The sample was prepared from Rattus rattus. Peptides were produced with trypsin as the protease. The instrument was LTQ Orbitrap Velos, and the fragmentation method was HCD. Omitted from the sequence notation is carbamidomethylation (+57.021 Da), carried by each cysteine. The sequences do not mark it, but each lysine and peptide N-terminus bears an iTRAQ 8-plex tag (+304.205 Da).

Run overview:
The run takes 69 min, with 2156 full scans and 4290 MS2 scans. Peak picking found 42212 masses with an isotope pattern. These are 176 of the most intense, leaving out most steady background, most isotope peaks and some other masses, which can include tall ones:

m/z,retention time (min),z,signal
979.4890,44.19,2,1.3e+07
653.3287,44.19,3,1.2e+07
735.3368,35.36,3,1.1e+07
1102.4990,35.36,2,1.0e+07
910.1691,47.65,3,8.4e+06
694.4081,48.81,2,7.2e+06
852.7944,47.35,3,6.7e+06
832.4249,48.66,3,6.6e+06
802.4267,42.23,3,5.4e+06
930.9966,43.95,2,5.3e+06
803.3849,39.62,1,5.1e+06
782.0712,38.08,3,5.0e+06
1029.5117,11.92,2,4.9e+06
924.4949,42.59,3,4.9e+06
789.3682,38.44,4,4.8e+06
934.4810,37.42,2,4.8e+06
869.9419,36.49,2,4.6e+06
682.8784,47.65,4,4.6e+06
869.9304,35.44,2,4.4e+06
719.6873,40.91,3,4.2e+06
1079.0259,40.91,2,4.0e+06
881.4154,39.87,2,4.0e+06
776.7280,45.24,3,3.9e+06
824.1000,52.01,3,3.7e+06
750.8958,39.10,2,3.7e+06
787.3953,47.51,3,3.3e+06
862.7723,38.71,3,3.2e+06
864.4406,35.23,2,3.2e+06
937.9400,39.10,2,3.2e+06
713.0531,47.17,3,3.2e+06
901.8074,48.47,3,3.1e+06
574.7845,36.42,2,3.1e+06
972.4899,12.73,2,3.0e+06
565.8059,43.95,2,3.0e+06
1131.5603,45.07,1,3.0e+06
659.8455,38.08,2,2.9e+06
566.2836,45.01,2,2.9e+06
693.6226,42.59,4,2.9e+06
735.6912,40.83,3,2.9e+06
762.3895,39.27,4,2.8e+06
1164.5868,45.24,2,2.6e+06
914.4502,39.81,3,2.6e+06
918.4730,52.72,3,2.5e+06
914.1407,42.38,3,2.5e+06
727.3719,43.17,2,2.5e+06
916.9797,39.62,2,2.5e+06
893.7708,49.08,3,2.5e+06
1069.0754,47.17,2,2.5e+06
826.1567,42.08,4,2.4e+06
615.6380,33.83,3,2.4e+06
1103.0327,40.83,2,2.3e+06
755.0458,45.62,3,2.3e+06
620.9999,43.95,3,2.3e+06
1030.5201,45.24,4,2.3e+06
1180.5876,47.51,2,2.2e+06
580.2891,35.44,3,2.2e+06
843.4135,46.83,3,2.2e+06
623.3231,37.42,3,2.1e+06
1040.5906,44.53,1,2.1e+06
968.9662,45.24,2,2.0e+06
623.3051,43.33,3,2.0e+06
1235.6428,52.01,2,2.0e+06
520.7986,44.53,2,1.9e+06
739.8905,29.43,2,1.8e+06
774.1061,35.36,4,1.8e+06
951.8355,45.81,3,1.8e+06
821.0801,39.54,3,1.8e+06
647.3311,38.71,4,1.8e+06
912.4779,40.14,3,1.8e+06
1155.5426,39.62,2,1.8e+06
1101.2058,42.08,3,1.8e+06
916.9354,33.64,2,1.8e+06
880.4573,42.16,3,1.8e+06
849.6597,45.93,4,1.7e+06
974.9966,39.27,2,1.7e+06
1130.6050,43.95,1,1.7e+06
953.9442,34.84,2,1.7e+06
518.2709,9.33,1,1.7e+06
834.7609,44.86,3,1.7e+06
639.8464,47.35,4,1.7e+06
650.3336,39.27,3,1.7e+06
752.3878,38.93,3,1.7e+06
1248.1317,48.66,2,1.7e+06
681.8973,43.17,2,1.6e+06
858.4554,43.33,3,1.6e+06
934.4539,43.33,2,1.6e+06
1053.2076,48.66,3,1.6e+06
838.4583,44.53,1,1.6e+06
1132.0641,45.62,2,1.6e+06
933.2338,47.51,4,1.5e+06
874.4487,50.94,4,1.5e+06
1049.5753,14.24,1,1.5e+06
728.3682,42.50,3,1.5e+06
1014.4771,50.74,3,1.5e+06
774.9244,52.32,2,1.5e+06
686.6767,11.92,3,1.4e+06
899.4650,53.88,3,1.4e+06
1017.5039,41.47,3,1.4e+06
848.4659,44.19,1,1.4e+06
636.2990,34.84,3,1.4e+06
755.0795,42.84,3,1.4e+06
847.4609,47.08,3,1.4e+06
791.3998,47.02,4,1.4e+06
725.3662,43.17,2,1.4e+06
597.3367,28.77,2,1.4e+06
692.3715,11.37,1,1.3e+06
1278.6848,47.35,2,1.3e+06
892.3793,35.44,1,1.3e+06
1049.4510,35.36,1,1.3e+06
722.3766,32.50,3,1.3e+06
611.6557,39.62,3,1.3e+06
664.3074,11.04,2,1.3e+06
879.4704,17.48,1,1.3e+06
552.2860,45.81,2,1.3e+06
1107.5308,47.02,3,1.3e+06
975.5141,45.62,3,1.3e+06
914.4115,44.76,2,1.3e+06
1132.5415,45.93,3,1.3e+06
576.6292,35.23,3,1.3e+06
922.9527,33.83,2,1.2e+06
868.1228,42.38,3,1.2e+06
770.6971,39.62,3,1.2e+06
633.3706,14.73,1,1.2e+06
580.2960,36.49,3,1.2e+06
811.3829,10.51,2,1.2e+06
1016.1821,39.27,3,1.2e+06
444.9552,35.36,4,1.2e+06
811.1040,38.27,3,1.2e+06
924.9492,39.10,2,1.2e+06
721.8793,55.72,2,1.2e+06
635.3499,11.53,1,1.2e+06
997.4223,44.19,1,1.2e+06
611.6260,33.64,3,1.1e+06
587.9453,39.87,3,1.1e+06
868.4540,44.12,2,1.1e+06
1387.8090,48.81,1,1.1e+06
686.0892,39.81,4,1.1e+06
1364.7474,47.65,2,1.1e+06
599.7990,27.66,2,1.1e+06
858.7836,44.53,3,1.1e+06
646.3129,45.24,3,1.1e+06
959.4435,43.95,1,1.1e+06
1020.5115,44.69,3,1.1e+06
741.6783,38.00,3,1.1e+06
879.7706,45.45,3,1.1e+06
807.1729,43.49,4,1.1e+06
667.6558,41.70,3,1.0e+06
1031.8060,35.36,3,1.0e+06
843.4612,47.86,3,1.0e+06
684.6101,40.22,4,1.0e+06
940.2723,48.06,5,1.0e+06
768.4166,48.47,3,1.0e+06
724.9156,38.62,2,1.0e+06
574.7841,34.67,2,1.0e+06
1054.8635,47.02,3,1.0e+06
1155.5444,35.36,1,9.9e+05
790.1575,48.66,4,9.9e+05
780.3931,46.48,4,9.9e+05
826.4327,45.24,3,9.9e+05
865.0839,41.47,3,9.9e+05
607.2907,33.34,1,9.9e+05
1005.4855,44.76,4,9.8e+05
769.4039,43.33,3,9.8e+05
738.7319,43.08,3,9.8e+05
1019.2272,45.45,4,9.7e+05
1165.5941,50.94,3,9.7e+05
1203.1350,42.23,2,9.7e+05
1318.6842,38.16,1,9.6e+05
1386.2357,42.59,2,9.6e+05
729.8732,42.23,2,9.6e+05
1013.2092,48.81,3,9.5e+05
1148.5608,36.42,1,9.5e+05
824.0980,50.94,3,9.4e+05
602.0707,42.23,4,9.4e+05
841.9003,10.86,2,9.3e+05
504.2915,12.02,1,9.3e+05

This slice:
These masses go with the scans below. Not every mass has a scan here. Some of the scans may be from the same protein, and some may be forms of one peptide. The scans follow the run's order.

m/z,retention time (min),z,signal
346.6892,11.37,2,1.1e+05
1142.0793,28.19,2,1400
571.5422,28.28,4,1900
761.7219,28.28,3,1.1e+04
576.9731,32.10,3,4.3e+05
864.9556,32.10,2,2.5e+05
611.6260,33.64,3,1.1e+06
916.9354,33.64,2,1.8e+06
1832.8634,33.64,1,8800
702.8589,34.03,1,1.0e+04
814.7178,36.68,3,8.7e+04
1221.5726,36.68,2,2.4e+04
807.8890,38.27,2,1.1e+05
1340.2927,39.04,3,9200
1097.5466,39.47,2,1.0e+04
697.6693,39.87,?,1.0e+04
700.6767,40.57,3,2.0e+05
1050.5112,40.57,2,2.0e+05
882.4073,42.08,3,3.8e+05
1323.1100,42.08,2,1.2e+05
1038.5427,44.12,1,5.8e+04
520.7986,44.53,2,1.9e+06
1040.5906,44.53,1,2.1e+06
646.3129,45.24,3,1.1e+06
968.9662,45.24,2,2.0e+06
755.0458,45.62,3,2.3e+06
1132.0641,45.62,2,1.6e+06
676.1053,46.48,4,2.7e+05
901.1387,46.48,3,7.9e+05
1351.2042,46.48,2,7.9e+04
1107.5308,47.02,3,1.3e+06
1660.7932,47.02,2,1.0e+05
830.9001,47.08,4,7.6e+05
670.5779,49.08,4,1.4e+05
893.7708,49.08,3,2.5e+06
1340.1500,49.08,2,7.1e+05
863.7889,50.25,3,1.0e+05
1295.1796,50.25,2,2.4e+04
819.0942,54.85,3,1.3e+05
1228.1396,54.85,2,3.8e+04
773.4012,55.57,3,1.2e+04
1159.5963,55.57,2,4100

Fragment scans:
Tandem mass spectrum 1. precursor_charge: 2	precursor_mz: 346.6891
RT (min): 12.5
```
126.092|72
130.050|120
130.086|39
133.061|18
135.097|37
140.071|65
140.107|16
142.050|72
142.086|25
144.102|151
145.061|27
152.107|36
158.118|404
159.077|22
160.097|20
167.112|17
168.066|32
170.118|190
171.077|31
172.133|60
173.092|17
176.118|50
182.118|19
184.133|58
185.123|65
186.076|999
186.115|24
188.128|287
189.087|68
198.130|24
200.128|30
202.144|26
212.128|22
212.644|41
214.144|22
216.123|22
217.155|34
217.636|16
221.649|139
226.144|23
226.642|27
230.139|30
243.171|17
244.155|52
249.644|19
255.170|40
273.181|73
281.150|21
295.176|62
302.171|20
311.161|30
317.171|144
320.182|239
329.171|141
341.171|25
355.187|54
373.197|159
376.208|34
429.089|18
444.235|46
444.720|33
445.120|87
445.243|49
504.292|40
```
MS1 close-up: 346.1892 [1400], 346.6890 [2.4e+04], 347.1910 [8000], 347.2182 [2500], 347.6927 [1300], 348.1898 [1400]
Match: unknown

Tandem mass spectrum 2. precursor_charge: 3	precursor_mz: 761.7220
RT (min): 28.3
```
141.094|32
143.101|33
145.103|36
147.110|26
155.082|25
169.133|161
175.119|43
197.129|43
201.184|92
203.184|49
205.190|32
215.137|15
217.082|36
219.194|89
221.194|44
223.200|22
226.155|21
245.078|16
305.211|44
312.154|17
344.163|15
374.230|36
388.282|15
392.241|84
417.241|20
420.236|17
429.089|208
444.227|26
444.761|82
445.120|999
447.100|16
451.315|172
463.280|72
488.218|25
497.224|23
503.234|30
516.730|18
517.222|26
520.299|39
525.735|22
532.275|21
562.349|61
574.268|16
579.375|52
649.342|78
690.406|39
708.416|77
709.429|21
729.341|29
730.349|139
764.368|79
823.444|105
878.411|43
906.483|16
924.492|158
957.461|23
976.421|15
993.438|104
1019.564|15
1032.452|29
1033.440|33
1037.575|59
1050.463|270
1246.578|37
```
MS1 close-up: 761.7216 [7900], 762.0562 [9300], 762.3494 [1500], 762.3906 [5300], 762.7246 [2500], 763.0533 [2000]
Match: SAGEDNDGPVLTDEQK
Reliability: 0.99
From: ADP-ribosylation factor-like protein 6-interacting protein 4 (Arl6ip4, Q4V8I5, Rattus norvegicus)
Interpreted peaks:
tag ion	305.211
b1	392.241
y1	451.315
b2	463.280
b3	520.299
y2-NH3	562.349
y2	579.375
b4	649.342
y3-H2O	690.406
y3	708.416
y3+i	709.429
b5	764.368
y4	823.444
b6	878.411
y5-H2O	906.483
y5	924.492
b7-NH3	976.421
b7	993.438
y6-H2O	1019.564
b8-H2O	1032.452
b8-NH3	1033.440
y6	1037.575
b8	1050.463
b10	1246.578

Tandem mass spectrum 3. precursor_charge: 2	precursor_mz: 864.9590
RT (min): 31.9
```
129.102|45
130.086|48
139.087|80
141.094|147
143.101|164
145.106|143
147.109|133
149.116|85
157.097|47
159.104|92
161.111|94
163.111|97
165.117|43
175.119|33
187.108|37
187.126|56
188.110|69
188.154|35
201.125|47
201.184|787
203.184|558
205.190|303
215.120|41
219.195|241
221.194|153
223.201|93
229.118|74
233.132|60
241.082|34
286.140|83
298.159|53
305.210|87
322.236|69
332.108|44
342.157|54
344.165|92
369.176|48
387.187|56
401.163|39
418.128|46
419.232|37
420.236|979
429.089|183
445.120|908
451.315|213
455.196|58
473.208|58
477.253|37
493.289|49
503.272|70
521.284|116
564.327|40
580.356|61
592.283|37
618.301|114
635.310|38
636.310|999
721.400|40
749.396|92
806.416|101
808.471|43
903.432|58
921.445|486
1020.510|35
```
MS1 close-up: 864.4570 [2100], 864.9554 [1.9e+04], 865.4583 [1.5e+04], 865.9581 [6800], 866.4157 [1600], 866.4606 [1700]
Match: DTDLGDVEEK
Reliability: 0.99
From: Sec1 family domain containing 2 (Scfd2, Q5U2R9, Rattus norvegicus)
Interpreted peaks:
internal DLG	286.140
tag ion	305.210
internal TDLG	387.187
internal DLGD	401.163
b1	420.236
y1	451.315
a2	493.289
b2-H2O	503.272
b2	521.284
y2	580.356
b3-H2O	618.301
b3	636.310
a4	721.400
b4	749.396
b5	806.416
y4	808.471
b6-H2O	903.432
b6	921.445
b7	1020.510

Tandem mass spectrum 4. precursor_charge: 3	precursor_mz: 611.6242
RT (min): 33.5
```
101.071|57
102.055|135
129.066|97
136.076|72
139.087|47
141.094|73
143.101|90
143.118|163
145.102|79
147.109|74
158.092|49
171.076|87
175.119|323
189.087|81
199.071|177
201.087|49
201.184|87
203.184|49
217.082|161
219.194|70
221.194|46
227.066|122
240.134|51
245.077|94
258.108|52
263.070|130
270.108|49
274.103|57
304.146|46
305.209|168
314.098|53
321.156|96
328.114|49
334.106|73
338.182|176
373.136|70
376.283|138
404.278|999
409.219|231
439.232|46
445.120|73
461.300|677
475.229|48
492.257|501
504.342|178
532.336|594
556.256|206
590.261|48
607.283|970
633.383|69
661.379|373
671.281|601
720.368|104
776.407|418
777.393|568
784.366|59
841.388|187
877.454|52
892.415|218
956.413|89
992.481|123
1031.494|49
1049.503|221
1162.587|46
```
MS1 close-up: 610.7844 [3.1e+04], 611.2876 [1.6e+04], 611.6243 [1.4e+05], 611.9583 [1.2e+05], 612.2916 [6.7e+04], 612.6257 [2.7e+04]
Match: VGAEDTDGIDM[+15.9949]AYR
Reliability: 0.99
From: Alanine--tRNA ligase, cytoplasmic (Aars1, P50475, Rattus norvegicus)
Interpreted peaks:
internal GA-CO	101.071
imm E	102.055
internal GA	129.066
imm Y	136.076
y1-NH3	158.092
y1	175.119
internal DT-CO	189.087
internal DT-H2O	199.071
internal AE	201.087
internal DT	217.082
internal ED-H2O	227.066
internal ED	245.077
internal GAE	258.108
internal DM[+15.9949]	263.070
internal TDG	274.103
tag ion	305.209
y2-NH3	321.156
internal DM[+15.9949]A	334.106
y2	338.182
internal GAED	373.136
a1	376.283
b1	404.278
y3	409.219
b2	461.300
y4-CH4SO	492.257
a3	504.342
b3	532.336
y4	556.256
y5-CH4SO	607.283
a4	633.383
b4	661.379
y5	671.281
y6-CH4SO	720.368
b5	776.407
y7-CH4SO	777.393
y6	784.366
y7	841.388
b6	877.454
y8-CH4SO	892.415
y8	956.413
b7	992.481
b8-H2O	1031.494
b8	1049.503
b9	1162.587

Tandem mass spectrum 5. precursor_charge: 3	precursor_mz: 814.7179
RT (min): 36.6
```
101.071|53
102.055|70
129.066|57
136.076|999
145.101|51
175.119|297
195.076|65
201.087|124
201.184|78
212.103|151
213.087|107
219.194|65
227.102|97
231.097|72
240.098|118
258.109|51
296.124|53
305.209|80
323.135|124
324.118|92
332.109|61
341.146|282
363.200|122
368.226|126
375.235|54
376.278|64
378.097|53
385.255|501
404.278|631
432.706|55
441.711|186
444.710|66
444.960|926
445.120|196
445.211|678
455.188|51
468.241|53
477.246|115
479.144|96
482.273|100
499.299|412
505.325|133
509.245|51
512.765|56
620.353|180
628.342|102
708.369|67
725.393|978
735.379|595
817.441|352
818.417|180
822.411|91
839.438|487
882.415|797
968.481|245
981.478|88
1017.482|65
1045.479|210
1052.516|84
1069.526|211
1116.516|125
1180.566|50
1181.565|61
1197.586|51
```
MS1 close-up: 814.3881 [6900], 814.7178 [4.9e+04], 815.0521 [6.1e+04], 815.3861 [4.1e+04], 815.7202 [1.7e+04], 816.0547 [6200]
Match: VTDDM[+15.9949]YAEQTENPENPLR
Reliability: 0.99
From: Glutamine-rich 1 (Qrich1, A0A8I6AW46, Rattus norvegicus)
Interpreted peaks:
imm Q	101.071
imm E	102.055
imm Y	136.076
y1	175.119
internal AE	201.087
internal NP	212.103
internal TE-H2O	213.087
internal PE	227.102
internal TE	231.097
internal EQ-H2O	240.098
internal EQ	258.109
tag ion	305.209
internal ENP-H2O	323.135
internal TDD	332.109
internal ENP	341.146
y6²⁺	363.200
y3-NH3	368.226
internal DDM[+15.9949]	378.097
y3	385.255
b1	404.278
internal NPEN	455.188
internal TDDM[+15.9949]	479.144
y4-NH3	482.273
y4	499.299
b2	505.325
b3	620.353
y5	628.342
y6-NH3	708.369
y6	725.393
b4	735.379
b5-CH4SO	818.417
y7-NH3	822.411
y7	839.438
b5	882.415
y8	968.481
b6-CH4SO	981.478
a6	1017.482
b6	1045.479
b7-CH4SO	1052.516
y9	1069.526
b7	1116.516
y10-NH3	1180.566
b8-CH4SO	1181.565
y10	1197.586

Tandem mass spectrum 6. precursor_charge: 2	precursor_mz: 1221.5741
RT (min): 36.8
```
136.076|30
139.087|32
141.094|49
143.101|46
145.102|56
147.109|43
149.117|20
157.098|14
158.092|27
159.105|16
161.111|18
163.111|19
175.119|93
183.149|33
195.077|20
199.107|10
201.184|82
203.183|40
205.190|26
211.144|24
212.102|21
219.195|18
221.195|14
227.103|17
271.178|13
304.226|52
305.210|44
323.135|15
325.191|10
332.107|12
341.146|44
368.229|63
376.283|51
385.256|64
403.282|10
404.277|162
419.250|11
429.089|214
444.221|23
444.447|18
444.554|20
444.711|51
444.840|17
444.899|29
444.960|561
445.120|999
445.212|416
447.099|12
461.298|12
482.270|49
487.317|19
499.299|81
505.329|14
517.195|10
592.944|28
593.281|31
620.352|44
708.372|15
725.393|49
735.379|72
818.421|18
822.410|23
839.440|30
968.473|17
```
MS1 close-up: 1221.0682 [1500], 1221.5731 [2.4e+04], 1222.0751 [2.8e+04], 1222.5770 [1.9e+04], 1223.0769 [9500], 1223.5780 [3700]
Same neutral mass as scan 5, at another charge and at about the same time. Recurring here: that scan's b3, b4, y1, y3, y4, y6, y7 and y8.
Match: VTDDM[+15.9949]YAEQTENPENPLR
Reliability: 0.99
From: Glutamine-rich 1 (Qrich1, A0A8I6AW46, Rattus norvegicus)
Interpreted peaks:
imm Y	136.076
y1-NH3	158.092
y1	175.119
y2-NH3	271.178
tag ion	305.210
internal ENP-H2O	323.135
internal NPL	325.191
internal TDD	332.107
internal ENP	341.146
y3-NH3	368.229
a1	376.283
y3	385.256
b1	404.277
y4-NH3	482.270
b2-H2O	487.317
y4	499.299
b2	505.329
b3	620.352
y6-NH3	708.372
y6	725.393
b4	735.379
b5-CH4SO	818.421
y7-NH3	822.410
y7	839.440
y8	968.473

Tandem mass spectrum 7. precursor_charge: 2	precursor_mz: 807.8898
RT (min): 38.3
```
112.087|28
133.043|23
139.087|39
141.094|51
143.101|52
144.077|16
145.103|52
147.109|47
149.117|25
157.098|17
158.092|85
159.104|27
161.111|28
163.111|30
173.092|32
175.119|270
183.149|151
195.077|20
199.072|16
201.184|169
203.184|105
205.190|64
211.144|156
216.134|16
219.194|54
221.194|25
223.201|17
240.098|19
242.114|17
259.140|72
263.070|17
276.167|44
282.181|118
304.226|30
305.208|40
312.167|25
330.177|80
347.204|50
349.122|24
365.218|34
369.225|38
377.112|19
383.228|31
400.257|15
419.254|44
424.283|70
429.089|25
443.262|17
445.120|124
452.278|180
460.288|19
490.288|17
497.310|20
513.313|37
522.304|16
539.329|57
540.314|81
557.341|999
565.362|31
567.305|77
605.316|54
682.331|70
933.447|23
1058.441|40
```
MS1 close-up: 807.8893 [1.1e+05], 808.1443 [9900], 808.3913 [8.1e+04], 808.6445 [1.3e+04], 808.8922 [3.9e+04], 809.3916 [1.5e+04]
Match: FDDCTDPLATR
Reliability: 0.99
From: Probable ATP-dependent RNA helicase DHX35 (Dhx35, A0A0G2JTM6, Rattus norvegicus)
Interpreted peaks:
imm R-NH3	112.087
imm C(cam)	133.043
y1-NH3	158.092
internal AT	173.092
y1	175.119
internal PL-CO	183.149
internal PL	211.144
y2-NH3	259.140
y2	276.167
internal PLA	282.181
tag ion	305.208
y3-NH3	330.177
y3	347.204
internal DCT	377.112
internal PLAT	383.228
a1	424.283
y4-NH3	443.262
b1	452.278
y4	460.288
y5-NH3	540.314
y5	557.341
b2	567.305
b3	682.331
y8	933.447
b6	1058.441

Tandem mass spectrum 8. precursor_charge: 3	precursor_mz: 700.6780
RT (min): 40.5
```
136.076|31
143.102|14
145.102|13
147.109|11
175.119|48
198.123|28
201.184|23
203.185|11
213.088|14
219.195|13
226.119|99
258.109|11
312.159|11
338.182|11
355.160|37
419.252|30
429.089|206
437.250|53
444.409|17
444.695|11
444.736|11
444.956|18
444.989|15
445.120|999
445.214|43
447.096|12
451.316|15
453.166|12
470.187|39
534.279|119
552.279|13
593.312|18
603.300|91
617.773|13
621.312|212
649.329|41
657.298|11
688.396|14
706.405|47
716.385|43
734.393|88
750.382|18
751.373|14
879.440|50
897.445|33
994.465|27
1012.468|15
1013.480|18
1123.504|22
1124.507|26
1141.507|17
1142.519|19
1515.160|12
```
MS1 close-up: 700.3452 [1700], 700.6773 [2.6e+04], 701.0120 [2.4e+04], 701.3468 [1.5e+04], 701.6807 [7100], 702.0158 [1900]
Match: NDSIPQEDFTPDVYR
Reliability: 0.99
From: 1-phosphatidylinositol 4,5-bisphosphate phosphodiesterase beta-1 (Plcb1, P10687, Rattus norvegicus)
Interpreted peaks:
imm Y	136.076
y1	175.119
internal PDV	312.159
y2	338.182
internal PQE	355.160
b1	419.252
y3	437.250
internal PQED	470.187
b2	534.279
y4	552.279
a3	593.312
b3-H2O	603.300
b3	621.312
y5	649.329
a4	706.405
b4-H2O	716.385
b4	734.393
y6	750.382
y6+i	751.373
y7-H2O	879.440
y7	897.445
y8-H2O	994.465
y8	1012.468
y8+i	1013.480
y9-H2O	1123.504
y9-NH3	1124.507
y9	1141.507
y9+i	1142.519

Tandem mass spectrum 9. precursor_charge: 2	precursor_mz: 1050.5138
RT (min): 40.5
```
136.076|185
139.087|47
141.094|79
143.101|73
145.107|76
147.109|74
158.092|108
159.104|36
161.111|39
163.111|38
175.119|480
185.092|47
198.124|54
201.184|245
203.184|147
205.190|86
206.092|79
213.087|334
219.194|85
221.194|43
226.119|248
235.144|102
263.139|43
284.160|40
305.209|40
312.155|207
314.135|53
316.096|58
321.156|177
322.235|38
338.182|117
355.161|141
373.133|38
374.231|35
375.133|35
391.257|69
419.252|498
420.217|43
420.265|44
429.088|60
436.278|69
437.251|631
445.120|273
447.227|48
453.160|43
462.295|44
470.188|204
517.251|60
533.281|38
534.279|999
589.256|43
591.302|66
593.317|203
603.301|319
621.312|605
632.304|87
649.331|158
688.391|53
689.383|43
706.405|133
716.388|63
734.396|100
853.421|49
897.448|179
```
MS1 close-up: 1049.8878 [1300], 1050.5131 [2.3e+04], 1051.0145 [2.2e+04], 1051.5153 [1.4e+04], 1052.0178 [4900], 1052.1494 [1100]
Same neutral mass as scan 8, in a different charge state and at about the same time. Recurring here: that scan's b2, b3, b4, y1, y2, y3, y5 and y7.
Match: NDSIPQEDFTPDVYR
Reliability: 0.99
From: 1-phosphatidylinositol 4,5-bisphosphate phosphodiesterase beta-1 (Plcb1, P10687, Rattus norvegicus)
Interpreted peaks:
imm Y	136.076
y1-NH3	158.092
y1	175.119
internal PD-CO	185.092
internal PQ-CO	198.124
internal PD	213.087
internal PQ	226.119
internal VY-CO	235.144
internal VY	263.139
tag ion	305.209
internal PDV	312.155
internal TPD	314.135
y2-NH3	321.156
y2	338.182
internal PQE	355.161
internal QED	373.133
a1	391.257
b1	419.252
y3	437.251
internal PQED	470.188
b2-NH3	517.251
b2	534.279
a3	593.317
b3-H2O	603.301
b3	621.312
y5-NH3	632.304
y5	649.331
a4	706.405
b4-H2O	716.388
b4	734.396
y7	897.448

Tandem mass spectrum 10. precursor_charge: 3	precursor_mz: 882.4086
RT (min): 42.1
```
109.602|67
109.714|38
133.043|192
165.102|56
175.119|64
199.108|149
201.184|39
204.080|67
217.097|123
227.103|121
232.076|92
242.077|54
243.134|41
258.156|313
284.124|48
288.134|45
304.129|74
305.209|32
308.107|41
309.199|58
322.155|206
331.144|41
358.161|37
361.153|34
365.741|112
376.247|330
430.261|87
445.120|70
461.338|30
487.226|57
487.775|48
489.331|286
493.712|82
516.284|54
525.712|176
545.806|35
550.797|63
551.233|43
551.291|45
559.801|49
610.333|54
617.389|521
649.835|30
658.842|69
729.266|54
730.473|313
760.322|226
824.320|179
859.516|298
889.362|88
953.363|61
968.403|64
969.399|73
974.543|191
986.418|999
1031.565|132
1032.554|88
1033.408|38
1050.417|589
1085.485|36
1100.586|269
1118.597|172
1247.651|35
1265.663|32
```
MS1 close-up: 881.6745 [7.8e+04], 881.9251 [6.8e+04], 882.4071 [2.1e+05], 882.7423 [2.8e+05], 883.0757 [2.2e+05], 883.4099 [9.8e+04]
Match: ALQLEDGSFCAVPEGSENDM[+15.9949]R
Reliability: 0.99
From: Geranylgeranyl transferase type-1 subunit beta (Pggt1b, P53610, Rattus norvegicus)
Interpreted peaks:
imm C(cam)	133.043
y1	175.119
internal PE-CO	199.108
internal CA-CO	204.080
internal PE	227.103
internal CA	232.076
internal LE	243.134
y2-CH4SO	258.156
internal PEG	284.124
tag ion	305.209
internal FC	308.107
y2	322.155
internal CAV	331.144
internal LED	358.161
b1	376.247
a2	461.338
y4-CH4SO	487.226
b2	489.331
y9-CH4SO²⁺	493.712
y9²⁺	525.712
b3	617.389
b4	730.473
y7-CH4SO	760.322
y7	824.320
b5	859.516
y8-CH4SO	889.362
y8	953.363
b6	974.543
y9-CH4SO	986.418
b7	1031.565
b7+i	1032.554
y9	1050.417
y10-CH4SO	1085.485
b8-H2O	1100.586
b8	1118.597
b9-H2O	1247.651
b9	1265.663

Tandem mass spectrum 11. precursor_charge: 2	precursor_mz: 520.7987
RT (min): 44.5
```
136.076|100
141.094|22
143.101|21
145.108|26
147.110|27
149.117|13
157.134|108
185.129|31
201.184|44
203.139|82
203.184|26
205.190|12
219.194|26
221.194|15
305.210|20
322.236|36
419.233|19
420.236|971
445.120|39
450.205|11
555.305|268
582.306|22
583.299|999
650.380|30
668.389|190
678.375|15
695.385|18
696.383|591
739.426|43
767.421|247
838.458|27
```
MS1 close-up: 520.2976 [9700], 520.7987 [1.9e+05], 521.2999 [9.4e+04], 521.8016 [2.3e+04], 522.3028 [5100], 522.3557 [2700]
Match: DYLAAIA
Reliability: 0.90
Alternatives: DYLAALA [0.10]
From: Proteasome subunit alpha type-2 (Psma2, P17220, Rattus norvegicus) (or a close relative)
Interpreted peaks, taking the likeliest candidate:
imm Y	136.076
y2-H2O	185.129
y2	203.139
tag ion	305.210
internal YLAA	419.233
b1	420.236
a2	555.305
b2	583.299
a3	668.389
b3-H2O	678.375
b3	696.383
a4	739.426
b4	767.421
b5	838.458

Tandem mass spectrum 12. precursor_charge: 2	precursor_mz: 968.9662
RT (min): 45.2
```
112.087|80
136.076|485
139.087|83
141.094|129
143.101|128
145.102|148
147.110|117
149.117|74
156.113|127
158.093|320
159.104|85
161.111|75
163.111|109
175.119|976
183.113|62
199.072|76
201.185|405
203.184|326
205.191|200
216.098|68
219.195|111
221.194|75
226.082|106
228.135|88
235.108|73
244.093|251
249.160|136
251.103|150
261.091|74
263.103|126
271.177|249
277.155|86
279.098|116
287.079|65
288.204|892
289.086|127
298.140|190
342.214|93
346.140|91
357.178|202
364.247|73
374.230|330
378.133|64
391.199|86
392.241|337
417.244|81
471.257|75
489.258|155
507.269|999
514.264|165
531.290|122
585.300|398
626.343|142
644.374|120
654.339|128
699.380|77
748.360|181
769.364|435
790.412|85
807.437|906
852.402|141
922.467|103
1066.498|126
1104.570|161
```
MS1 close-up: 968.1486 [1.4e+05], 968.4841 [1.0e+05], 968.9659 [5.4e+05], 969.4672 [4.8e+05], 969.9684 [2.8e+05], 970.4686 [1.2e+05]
Match: SDFDM[+15.9949]VDYLNELR
Reliability: 0.99
From: Importin subunit beta-1 (Kpnb1, P52296, Rattus norvegicus)
Interpreted peaks:
imm R-NH3	112.087
imm Y	136.076
y1-NH3	158.093
y1	175.119
internal NE-CO	216.098
internal NE-H2O	226.082
internal LN	228.135
internal DF-CO	235.108
internal NE	244.093
internal YL-CO	249.160
internal DY-CO	251.103
internal DF	263.103
y2-NH3	271.177
internal YL	277.155
internal DY	279.098
y2	288.204
internal LNE	357.178
a1	364.247
internal DFD	378.133
internal YLN	391.199
b1	392.241
y3	417.244
b2-H2O	489.258
b2	507.269
y4-NH3	514.264
y4	531.290
a3	626.343
y5	644.374
b3	654.339
b4	769.364
y6-NH3	790.412
y6	807.437
b5-CH4SO	852.402
y7	922.467
b7-CH4SO	1066.498
y9-CH4SO	1104.570

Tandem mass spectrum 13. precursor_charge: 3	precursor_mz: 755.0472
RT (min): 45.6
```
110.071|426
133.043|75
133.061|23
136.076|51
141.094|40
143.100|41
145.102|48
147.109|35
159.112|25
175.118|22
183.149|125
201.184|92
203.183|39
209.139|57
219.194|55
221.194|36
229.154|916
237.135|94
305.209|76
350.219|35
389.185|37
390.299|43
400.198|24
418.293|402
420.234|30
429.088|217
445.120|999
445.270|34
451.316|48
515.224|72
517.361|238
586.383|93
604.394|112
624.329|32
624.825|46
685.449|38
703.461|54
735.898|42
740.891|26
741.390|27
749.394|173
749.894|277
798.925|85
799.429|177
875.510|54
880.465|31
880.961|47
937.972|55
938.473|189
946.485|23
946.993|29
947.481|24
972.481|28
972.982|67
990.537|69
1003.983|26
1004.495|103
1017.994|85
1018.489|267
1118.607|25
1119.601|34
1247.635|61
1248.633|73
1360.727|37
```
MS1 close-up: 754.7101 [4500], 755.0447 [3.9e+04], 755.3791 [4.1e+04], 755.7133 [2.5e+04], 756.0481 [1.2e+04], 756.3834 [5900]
Match: IVSVGDDQEIHVYDCPI
Reliability: 0.99
From: Superkiller complex protein 8 (Skic8, Q4V7A0, Rattus norvegicus)
Interpreted peaks:
imm H	110.071
imm C(cam)	133.043
imm Y	136.076
internal HV-CO	209.139
y2	229.154
internal HV	237.135
tag ion	305.209
internal IHV	350.219
y3	389.185
a1	390.299
internal HVY	400.198
b1	418.293
internal HVYD	515.224
b2	517.361
b3-H2O	586.383
b3	604.394
b4-H2O	685.449
b4	703.461
b11-NH3²⁺	740.891
b11-NH3²⁺+i	741.390
b11²⁺	749.394
b11²⁺+i	749.894
b12²⁺	798.925
b6	875.510
b13²⁺	880.465
b13²⁺+i	880.961
b14²⁺	937.972
b7	990.537
b15²⁺	1017.994
b8	1118.607
b8+i	1119.601
b9	1247.635
b9+i	1248.633
b10	1360.727

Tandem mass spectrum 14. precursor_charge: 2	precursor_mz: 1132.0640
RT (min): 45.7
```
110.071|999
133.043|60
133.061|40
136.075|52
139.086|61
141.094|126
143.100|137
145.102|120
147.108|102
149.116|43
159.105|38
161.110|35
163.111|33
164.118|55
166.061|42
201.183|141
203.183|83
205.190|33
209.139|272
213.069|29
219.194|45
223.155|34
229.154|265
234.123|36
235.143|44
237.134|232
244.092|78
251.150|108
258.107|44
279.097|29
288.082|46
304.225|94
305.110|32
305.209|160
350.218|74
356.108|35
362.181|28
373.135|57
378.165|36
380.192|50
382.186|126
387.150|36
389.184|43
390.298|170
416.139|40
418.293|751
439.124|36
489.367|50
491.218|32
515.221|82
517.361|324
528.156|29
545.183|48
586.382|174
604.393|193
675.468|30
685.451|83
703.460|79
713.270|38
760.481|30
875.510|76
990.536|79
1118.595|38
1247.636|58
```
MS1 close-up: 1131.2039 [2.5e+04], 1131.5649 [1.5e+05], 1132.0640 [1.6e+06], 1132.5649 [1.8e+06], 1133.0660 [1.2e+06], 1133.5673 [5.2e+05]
Same neutral mass as scan 13, at another charge and at about the same time. The peaks in common include scan 13's b3, b4, b6, b7, b8, b9, y2 and y3.
Match: IVSVGDDQEIHVYDCPI
Reliability: 0.99
From: Superkiller complex protein 8 (Skic8, Q4V7A0, Rattus norvegicus)
Interpreted peaks:
imm H	110.071
imm C(cam)	133.043
imm Y	136.075
internal HV-CO	209.139
internal IH-CO	223.155
y2	229.154
internal HV	237.134
internal DQ	244.092
internal IH	251.150
internal QE	258.107
internal YD	279.097
internal GDD	288.082
tag ion	305.209
internal IHV	350.218
internal EIH-H2O	362.181
internal DQE	373.135
internal VYD	378.165
internal EIH	380.192
internal VGDD	387.150
y3	389.184
a1	390.298
internal GDDQ	416.139
b1	418.293
internal YDC	439.124
a2	489.367
internal HVYD	515.221
b2	517.361
b3-H2O	586.382
b3	604.393
a4	675.468
b4-H2O	685.451
b4	703.460
b5	760.481
b6	875.510
b7	990.536
b8	1118.595
b9	1247.636

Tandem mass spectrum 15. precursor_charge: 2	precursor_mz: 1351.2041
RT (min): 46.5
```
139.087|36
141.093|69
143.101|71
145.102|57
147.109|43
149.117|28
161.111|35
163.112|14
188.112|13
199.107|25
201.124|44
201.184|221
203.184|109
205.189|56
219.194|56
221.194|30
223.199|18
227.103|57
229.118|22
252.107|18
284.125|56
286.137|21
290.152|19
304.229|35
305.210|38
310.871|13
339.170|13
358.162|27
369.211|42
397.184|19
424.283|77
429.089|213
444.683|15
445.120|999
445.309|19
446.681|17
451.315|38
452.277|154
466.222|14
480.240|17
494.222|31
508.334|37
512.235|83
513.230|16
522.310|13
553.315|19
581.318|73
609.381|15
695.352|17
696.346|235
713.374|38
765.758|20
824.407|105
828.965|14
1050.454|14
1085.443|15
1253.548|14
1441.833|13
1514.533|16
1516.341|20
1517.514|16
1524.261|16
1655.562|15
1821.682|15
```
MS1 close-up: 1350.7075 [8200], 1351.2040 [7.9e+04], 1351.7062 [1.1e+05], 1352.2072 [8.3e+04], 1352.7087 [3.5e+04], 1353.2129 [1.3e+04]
Match: FEDQPEGIDLEVVTESTGK
Reliability: 0.90
From: Transcription elongation factor SPT5 (Supt5h, A0A8I5ZR84, Rattus norvegicus)
Interpreted peaks:
internal PEG	284.125
internal GID	286.137
tag ion	305.210
internal DLE	358.162
a1	424.283
y1	451.315
b1	452.277
y2	508.334
internal PEGID	512.235
internal PEGID+i	513.230
b2	581.318
y3	609.381
b3	696.346
b4	824.407

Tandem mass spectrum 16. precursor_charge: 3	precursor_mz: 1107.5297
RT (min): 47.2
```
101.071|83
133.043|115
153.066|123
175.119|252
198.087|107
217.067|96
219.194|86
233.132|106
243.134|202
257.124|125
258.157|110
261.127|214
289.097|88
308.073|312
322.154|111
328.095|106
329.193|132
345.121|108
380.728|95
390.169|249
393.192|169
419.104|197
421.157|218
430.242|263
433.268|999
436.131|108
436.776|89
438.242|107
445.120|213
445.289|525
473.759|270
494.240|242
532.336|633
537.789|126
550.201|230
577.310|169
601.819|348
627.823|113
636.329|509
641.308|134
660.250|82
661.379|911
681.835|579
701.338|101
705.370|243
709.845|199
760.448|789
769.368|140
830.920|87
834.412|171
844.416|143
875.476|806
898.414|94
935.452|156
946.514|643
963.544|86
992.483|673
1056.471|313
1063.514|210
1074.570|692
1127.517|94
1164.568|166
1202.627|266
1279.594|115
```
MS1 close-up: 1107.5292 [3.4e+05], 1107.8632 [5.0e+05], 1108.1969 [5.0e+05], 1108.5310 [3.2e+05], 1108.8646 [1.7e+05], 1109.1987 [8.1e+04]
Match: QVEVDAQQCM[+15.9949]LEILDTAGTEQFTAM[+15.9949]R
Reliability: 0.99
From: Ras-related protein Rap-1b (Rap1b, Q62636, Rattus norvegicus)
Interpreted peaks:
imm Q	101.071
imm C(cam)	133.043
y2-NH3²⁺	153.066
y1	175.119
internal M[+15.9949]L-CO	233.132
internal LE	243.134
internal QQ	257.124
y2-CH4SO	258.157
internal M[+15.9949]L	261.127
internal QC	289.097
internal CM[+15.9949]	308.073
y2	322.154
y3-CH4SO	329.193
internal M[+15.9949]LE	390.169
y3	393.192
internal CM[+15.9949]L	421.157
y4-CH4SO	430.242
b1	433.268
internal QCM[+15.9949]	436.131
y4	494.240
b2	532.336
internal CM[+15.9949]LE	550.201
y5-CH4SO	577.310
y5	641.308
b3	661.379
y6-CH4SO	705.370
b4	760.448
y6	769.368
y7-CH4SO	834.412
b5	875.476
y7	898.414
y8-CH4SO	935.452
b6	946.514
y9-CH4SO	992.483
y9	1056.471
y10-CH4SO	1063.514
b7	1074.570
y10	1127.517
y11-CH4SO	1164.568
b8	1202.627
y12-CH4SO	1279.594

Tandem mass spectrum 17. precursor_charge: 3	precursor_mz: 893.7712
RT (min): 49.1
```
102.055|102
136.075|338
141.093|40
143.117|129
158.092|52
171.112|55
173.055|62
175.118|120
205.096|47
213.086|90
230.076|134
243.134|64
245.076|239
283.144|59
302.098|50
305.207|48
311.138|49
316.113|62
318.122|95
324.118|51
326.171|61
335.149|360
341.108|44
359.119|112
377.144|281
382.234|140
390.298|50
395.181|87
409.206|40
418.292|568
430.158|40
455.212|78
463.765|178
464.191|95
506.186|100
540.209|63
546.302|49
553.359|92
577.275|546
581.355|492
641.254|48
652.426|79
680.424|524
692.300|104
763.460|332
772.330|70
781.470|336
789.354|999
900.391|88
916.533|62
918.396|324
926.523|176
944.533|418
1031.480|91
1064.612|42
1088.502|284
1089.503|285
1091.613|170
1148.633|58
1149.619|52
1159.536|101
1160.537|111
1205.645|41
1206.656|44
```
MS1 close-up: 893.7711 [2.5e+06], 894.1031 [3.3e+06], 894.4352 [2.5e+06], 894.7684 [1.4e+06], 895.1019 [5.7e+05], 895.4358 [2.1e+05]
Match: LYVTYFGGDEAAGLEPDLECR
Reliability: 0.99
From: Alanine--tRNA ligase, cytoplasmic (Aars1, P50475, Rattus norvegicus)
Interpreted peaks:
imm E	102.055
imm Y	136.075
internal GL-CO	143.117
y1-NH3	158.092
internal GL	171.112
internal GD	173.055
y1	175.118
internal FG	205.096
internal PD	213.086
internal GGD	230.076
internal LE	243.134
internal DE	245.076
internal YF-CO	283.144
internal GDE	302.098
tag ion	305.207
internal YF	311.138
internal DEA	316.113
y2-NH3	318.122
internal PDL	326.171
y2	335.149
internal GGDE	359.119
internal FGGD	377.144
a1	390.298
y6²⁺	395.181
b1	418.292
internal LEPD	455.212
y3	464.191
a2	553.359
y4	577.275
b2	581.355
a3	652.426
b3	680.424
y5	692.300
b4-H2O	763.460
y6-NH3	772.330
b4	781.470
y6	789.354
y7-H2O	900.391
a5	916.533
y7	918.396
b5-H2O	926.523
b5	944.533
y8	1031.480
y9	1088.502
y9+i	1089.503
b6	1091.613
b7	1148.633
b7+i	1149.619
y10	1159.536
y10+i	1160.537
b8	1205.645
b8+i	1206.656

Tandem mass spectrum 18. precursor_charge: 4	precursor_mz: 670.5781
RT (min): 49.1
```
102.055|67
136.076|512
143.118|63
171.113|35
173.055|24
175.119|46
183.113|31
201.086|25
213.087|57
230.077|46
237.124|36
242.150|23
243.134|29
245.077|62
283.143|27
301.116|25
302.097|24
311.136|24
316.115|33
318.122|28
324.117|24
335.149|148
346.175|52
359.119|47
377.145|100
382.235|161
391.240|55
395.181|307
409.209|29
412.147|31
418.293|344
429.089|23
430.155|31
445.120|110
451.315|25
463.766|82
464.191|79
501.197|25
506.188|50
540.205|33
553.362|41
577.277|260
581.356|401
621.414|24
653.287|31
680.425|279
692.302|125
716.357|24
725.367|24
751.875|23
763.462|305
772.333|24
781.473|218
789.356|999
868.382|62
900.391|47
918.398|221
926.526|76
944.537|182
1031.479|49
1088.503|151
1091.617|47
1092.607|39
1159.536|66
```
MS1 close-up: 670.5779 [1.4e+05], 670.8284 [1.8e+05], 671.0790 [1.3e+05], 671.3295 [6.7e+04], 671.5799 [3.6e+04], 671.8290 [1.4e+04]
The same neutral mass as scan 17, at another charge and at about the same time. Recurring here: scan 17's y4, y5, y6, y6²⁺, y7, y8, y9 and y10.
Match: LYVTYFGGDEAAGLEPDLECR
Reliability: 0.99
From: Alanine--tRNA ligase, cytoplasmic (Aars1, P50475, Rattus norvegicus)
Interpreted peaks:
imm E	102.055
imm Y	136.076
internal GL-CO	143.118
internal GL	171.113
internal GD	173.055
y1	175.119
internal EA	201.086
internal PD	213.087
internal GGD	230.077
internal AGL	242.150
internal LE	243.134
internal DE	245.077
internal YF-CO	283.143
internal GDE	302.097
internal YF	311.136
internal DEA	316.115
y2-NH3	318.122
y2	335.149
internal GGDE	359.119
internal FGGD	377.145
y6²⁺	395.181
b1	418.293
y3	464.191
a2	553.362
y4	577.277
b2	581.356
b3	680.425
y5	692.302
b4-H2O	763.462
y6-NH3	772.333
b4	781.473
y6	789.356
y16²⁺	868.382
y7-H2O	900.391
y7	918.398
b5-H2O	926.526
b5	944.537
y8	1031.479
y9	1088.503
y10	1159.536

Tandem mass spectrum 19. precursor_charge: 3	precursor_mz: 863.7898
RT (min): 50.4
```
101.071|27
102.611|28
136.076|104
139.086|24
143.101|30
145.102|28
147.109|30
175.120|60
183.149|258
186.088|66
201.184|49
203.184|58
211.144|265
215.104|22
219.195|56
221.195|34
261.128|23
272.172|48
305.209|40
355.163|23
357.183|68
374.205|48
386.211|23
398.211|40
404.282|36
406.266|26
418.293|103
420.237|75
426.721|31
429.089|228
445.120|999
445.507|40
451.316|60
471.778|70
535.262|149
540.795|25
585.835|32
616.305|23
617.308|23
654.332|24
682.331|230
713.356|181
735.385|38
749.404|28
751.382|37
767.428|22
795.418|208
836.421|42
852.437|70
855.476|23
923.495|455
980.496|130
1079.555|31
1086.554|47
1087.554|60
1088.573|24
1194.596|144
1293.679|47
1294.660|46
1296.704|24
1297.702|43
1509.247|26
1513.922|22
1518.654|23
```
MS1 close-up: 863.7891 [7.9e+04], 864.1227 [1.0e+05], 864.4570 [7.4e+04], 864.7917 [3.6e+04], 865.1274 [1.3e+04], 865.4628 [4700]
Match: DDFLGQVDVPLYPLPTENPR
Reliability: 0.99
From: E3 ubiquitin-protein ligase NEDD4 (Nedd4, Q62940, Rattus norvegicus)
Interpreted peaks:
imm Q	101.071
imm Y	136.076
y1	175.120
y2	272.172
tag ion	305.209
y6²⁺	357.183
internal PLY	374.205
y3	386.211
b1	420.237
b2	535.262
y5	616.305
a3	654.332
b3	682.331
y6	713.356
a4	767.428
b4	795.418
b5	852.437
y8	923.495
b6	980.496
b7	1079.555
y9	1086.554
y9+i	1087.554
y9+2i	1088.573
b8	1194.596
b9	1293.679
b9+i	1294.660
y11	1296.704

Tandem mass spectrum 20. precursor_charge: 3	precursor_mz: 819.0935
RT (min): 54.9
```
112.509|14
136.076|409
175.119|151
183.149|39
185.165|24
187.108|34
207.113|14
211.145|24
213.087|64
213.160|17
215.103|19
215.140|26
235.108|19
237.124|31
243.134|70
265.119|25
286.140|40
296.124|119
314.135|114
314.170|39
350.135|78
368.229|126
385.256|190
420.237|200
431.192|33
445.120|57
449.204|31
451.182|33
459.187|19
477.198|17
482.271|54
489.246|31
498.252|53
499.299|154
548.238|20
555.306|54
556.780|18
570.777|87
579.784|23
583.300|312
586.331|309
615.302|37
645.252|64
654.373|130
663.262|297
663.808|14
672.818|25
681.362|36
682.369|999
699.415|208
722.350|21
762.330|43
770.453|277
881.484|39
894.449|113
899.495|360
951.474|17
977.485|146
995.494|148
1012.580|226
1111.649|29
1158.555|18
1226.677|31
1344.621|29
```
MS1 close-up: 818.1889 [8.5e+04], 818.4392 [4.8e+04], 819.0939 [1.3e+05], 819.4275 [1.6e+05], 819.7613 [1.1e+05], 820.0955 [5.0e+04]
Match: DYVPDTYADVIEALSNPIR
Reliability: 0.99
From: 1-phosphatidylinositol 4,5-bisphosphate phosphodiesterase beta-1 (Plcb1, P10687, Rattus norvegicus)
Interpreted peaks:
imm Y	136.076
y1	175.119
internal PI-CO	183.149
internal VI-CO	185.165
internal DV-CO	187.108
internal YA-CO	207.113
internal PI	211.145
internal PD	213.087
internal VI	213.160
internal DV	215.103
internal IE-CO	215.140
internal YA	235.108
internal TY-CO	237.124
internal IE	243.134
internal TY	265.119
internal ADV	286.140
internal PDT-H2O	296.124
internal PDT	314.135
internal IEA	314.170
internal YAD	350.135
y3-NH3	368.229
y3	385.256
b1	420.237
internal YADV	449.204
internal DTYA	451.182
internal PDTY	477.198
y4-NH3	482.271
y4	499.299
internal PDTYA	548.238
a2	555.306
b2	583.300
y5	586.331
a3	654.373
internal PDTYAD	663.262
b3	682.369
y6	699.415
y7	770.453
y8-H2O	881.484
b5	894.449
y8	899.495
b6-H2O	977.485
b6	995.494
y9	1012.580
y10	1111.649
b7	1158.555
y11	1226.677
b9	1344.621

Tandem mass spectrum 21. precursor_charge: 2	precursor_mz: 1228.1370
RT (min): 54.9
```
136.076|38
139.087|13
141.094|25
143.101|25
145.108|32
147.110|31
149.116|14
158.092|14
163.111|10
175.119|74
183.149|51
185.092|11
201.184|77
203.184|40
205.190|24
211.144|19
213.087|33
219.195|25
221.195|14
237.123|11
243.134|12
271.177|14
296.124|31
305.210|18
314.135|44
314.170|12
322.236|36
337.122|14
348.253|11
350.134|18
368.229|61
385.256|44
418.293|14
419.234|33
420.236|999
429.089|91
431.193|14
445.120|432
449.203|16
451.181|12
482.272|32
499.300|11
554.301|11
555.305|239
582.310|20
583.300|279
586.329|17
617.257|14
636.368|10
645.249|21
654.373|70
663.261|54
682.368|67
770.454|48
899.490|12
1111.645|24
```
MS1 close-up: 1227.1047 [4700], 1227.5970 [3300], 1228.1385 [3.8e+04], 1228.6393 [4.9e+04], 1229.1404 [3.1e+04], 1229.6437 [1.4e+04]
Same neutral mass as scan 20, in a different charge state and at about the same time. The peaks in common include that scan's b3, y1, y3, y4, y5, y7, y8 and y10.
Match: DYVPDTYADVIEALSNPIR
Reliability: 0.99
From: 1-phosphatidylinositol 4,5-bisphosphate phosphodiesterase beta-1 (Plcb1, P10687, Rattus norvegicus)
Interpreted peaks:
imm Y	136.076
y1-NH3	158.092
y1	175.119
internal PI-CO	183.149
internal PD-CO	185.092
internal PI	211.144
internal PD	213.087
internal IE	243.134
y2-NH3	271.177
internal PDT-H2O	296.124
tag ion	305.210
internal PDT	314.135
internal IEA	314.170
internal YAD	350.134
y3-NH3	368.229
y3	385.256
b1	420.236
internal YADV	449.203
internal DTYA	451.181
y4-NH3	482.272
y4	499.300
a2	555.305
b2	583.300
y5	586.329
a3	654.373
internal PDTYAD	663.261
b3	682.368
y7	770.454
y8	899.490
y10	1111.645

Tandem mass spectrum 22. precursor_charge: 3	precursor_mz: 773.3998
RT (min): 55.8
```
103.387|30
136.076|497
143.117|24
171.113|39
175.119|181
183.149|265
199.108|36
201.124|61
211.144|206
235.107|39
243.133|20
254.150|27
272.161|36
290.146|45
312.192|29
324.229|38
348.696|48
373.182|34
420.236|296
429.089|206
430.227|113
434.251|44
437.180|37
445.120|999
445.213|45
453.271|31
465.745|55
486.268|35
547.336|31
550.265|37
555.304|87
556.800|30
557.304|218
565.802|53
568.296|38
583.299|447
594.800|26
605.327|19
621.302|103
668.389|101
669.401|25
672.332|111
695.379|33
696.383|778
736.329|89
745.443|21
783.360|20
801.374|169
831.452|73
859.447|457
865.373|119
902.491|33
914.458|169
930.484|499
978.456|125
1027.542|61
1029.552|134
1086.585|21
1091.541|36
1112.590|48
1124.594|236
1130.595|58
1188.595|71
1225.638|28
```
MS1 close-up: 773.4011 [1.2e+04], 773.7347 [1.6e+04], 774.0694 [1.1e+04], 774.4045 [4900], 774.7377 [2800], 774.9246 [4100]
Match: DYIYAVTPLLEDALM[+15.9949]DR
Reliability: 0.99
From: Splicing factor 3B subunit 1 (Sf3b1, G3V7T6, Rattus norvegicus)
Interpreted peaks:
imm Y	136.076
internal AV-CO	143.117
internal AV	171.113
y1	175.119
internal PL-CO	183.149
internal TP	199.108
internal VT	201.124
internal PL	211.144
internal YA	235.107
internal LE	243.133
internal AVT-H2O	254.150
internal AVT	272.161
y2	290.146
internal TPL	312.192
internal PLL	324.229
y3-CH4SO	373.182
b1	420.236
y3	437.180
internal PLLE	453.271
y4-CH4SO	486.268
y4	550.265
a2	555.304
y5-CH4SO	557.304
internal PLLED	568.296
b2	583.299
y10²⁺	594.800
y5	621.302
a3	668.389
a3+i	669.401
y6-CH4SO	672.332
b3	696.383
y6	736.329
y7-CH4SO	801.374
a4	831.452
b4	859.447
y7	865.373
a5	902.491
y8-CH4SO	914.458
b5	930.484
y8	978.456
y9-CH4SO	1027.542
b6	1029.552
y9	1091.541
b7-H2O	1112.590
y10-CH4SO	1124.594
b7	1130.595
y10	1188.595
y11-CH4SO	1225.638

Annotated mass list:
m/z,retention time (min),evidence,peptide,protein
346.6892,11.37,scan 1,unassigned,-
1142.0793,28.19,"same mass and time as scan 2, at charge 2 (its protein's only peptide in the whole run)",SAGEDNDGPVLTDEQK,Arl6ip4 (rests on one peptide)
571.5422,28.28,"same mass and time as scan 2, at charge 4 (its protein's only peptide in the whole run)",SAGEDNDGPVLTDEQK,Arl6ip4 (rests on one peptide)
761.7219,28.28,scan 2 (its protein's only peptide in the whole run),SAGEDNDGPVLTDEQK,Arl6ip4 (rests on one peptide)
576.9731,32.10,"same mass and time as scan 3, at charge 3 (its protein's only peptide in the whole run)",DTDLGDVEEK,Scfd2 (rests on one peptide)
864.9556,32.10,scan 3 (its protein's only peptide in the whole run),DTDLGDVEEK,Scfd2 (rests on one peptide)
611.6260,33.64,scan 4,VGAEDTDGIDM[+15.9949]AYR,Aars1
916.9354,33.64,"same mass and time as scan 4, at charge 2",VGAEDTDGIDM[+15.9949]AYR,Aars1
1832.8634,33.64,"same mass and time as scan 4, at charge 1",VGAEDTDGIDM[+15.9949]AYR,Aars1
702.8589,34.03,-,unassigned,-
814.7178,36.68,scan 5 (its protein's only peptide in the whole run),VTDDM[+15.9949]YAEQTENPENPLR,Qrich1 (rests on one peptide)
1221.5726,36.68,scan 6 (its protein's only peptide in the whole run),VTDDM[+15.9949]YAEQTENPENPLR,Qrich1 (rests on one peptide)
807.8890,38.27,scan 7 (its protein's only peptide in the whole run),FDDCTDPLATR,Dhx35 (rests on one peptide)
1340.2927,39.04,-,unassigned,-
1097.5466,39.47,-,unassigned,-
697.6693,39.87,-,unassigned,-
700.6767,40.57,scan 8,NDSIPQEDFTPDVYR,Plcb1
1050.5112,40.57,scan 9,NDSIPQEDFTPDVYR,Plcb1
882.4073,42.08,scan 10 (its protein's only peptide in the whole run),ALQLEDGSFCAVPEGSENDM[+15.9949]R,Pggt1b (rests on one peptide)
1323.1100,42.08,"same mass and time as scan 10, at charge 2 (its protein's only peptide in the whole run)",ALQLEDGSFCAVPEGSENDM[+15.9949]R,Pggt1b (rests on one peptide)
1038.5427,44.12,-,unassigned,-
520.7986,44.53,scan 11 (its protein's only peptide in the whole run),DYLAAIA,Psma2 (or a close relative) (rests on one peptide)
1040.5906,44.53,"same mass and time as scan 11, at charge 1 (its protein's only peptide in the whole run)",DYLAAIA,Psma2 (or a close relative) (rests on one peptide)
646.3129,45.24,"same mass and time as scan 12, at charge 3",SDFDM[+15.9949]VDYLNELR,Kpnb1
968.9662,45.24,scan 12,SDFDM[+15.9949]VDYLNELR,Kpnb1
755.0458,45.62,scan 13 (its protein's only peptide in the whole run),IVSVGDDQEIHVYDCPI,Skic8 (rests on one peptide)
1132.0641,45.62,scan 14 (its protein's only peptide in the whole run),IVSVGDDQEIHVYDCPI,Skic8 (rests on one peptide)
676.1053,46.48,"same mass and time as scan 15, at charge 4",FEDQPEGIDLEVVTESTGK,Supt5h
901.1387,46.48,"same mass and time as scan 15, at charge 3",FEDQPEGIDLEVVTESTGK,Supt5h
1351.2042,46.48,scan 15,FEDQPEGIDLEVVTESTGK,Supt5h
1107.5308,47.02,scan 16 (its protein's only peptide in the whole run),QVEVDAQQCM[+15.9949]LEILDTAGTEQFTAM[+15.9949]R,Rap1b (rests on one peptide)
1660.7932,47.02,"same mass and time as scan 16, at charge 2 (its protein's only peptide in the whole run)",QVEVDAQQCM[+15.9949]LEILDTAGTEQFTAM[+15.9949]R,Rap1b (rests on one peptide)
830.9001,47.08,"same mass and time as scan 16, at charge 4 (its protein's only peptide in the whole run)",QVEVDAQQCM[+15.9949]LEILDTAGTEQFTAM[+15.9949]R,Rap1b (rests on one peptide)
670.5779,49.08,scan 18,LYVTYFGGDEAAGLEPDLECR,Aars1
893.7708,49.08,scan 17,LYVTYFGGDEAAGLEPDLECR,Aars1
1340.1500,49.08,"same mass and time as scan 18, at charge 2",LYVTYFGGDEAAGLEPDLECR,Aars1
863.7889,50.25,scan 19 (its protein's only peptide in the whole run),DDFLGQVDVPLYPLPTENPR,Nedd4 (rests on one peptide)
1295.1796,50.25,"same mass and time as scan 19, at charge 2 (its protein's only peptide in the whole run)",DDFLGQVDVPLYPLPTENPR,Nedd4 (rests on one peptide)
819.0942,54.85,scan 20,DYVPDTYADVIEALSNPIR,Plcb1
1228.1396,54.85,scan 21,DYVPDTYADVIEALSNPIR,Plcb1
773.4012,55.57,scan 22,DYIYAVTPLLEDALM[+15.9949]DR,Sf3b1
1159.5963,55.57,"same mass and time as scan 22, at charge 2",DYIYAVTPLLEDALM[+15.9949]DR,Sf3b1

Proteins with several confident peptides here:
- Scans 4, 17 and 18: 2 peptides of Alanine--tRNA ligase, cytoplasmic (Aars1, P50475, Rattus norvegicus). These scans cover residues 133-153 and 283-296 of its 968 residues.
- Scans 8, 9, 20 and 21: 2 peptides of 1-phosphatidylinositol 4,5-bisphosphate phosphodiesterase beta-1 (Plcb1, P10687, Rattus norvegicus). These scans cover residues 199-213 and 797-815 of its 1216 residues.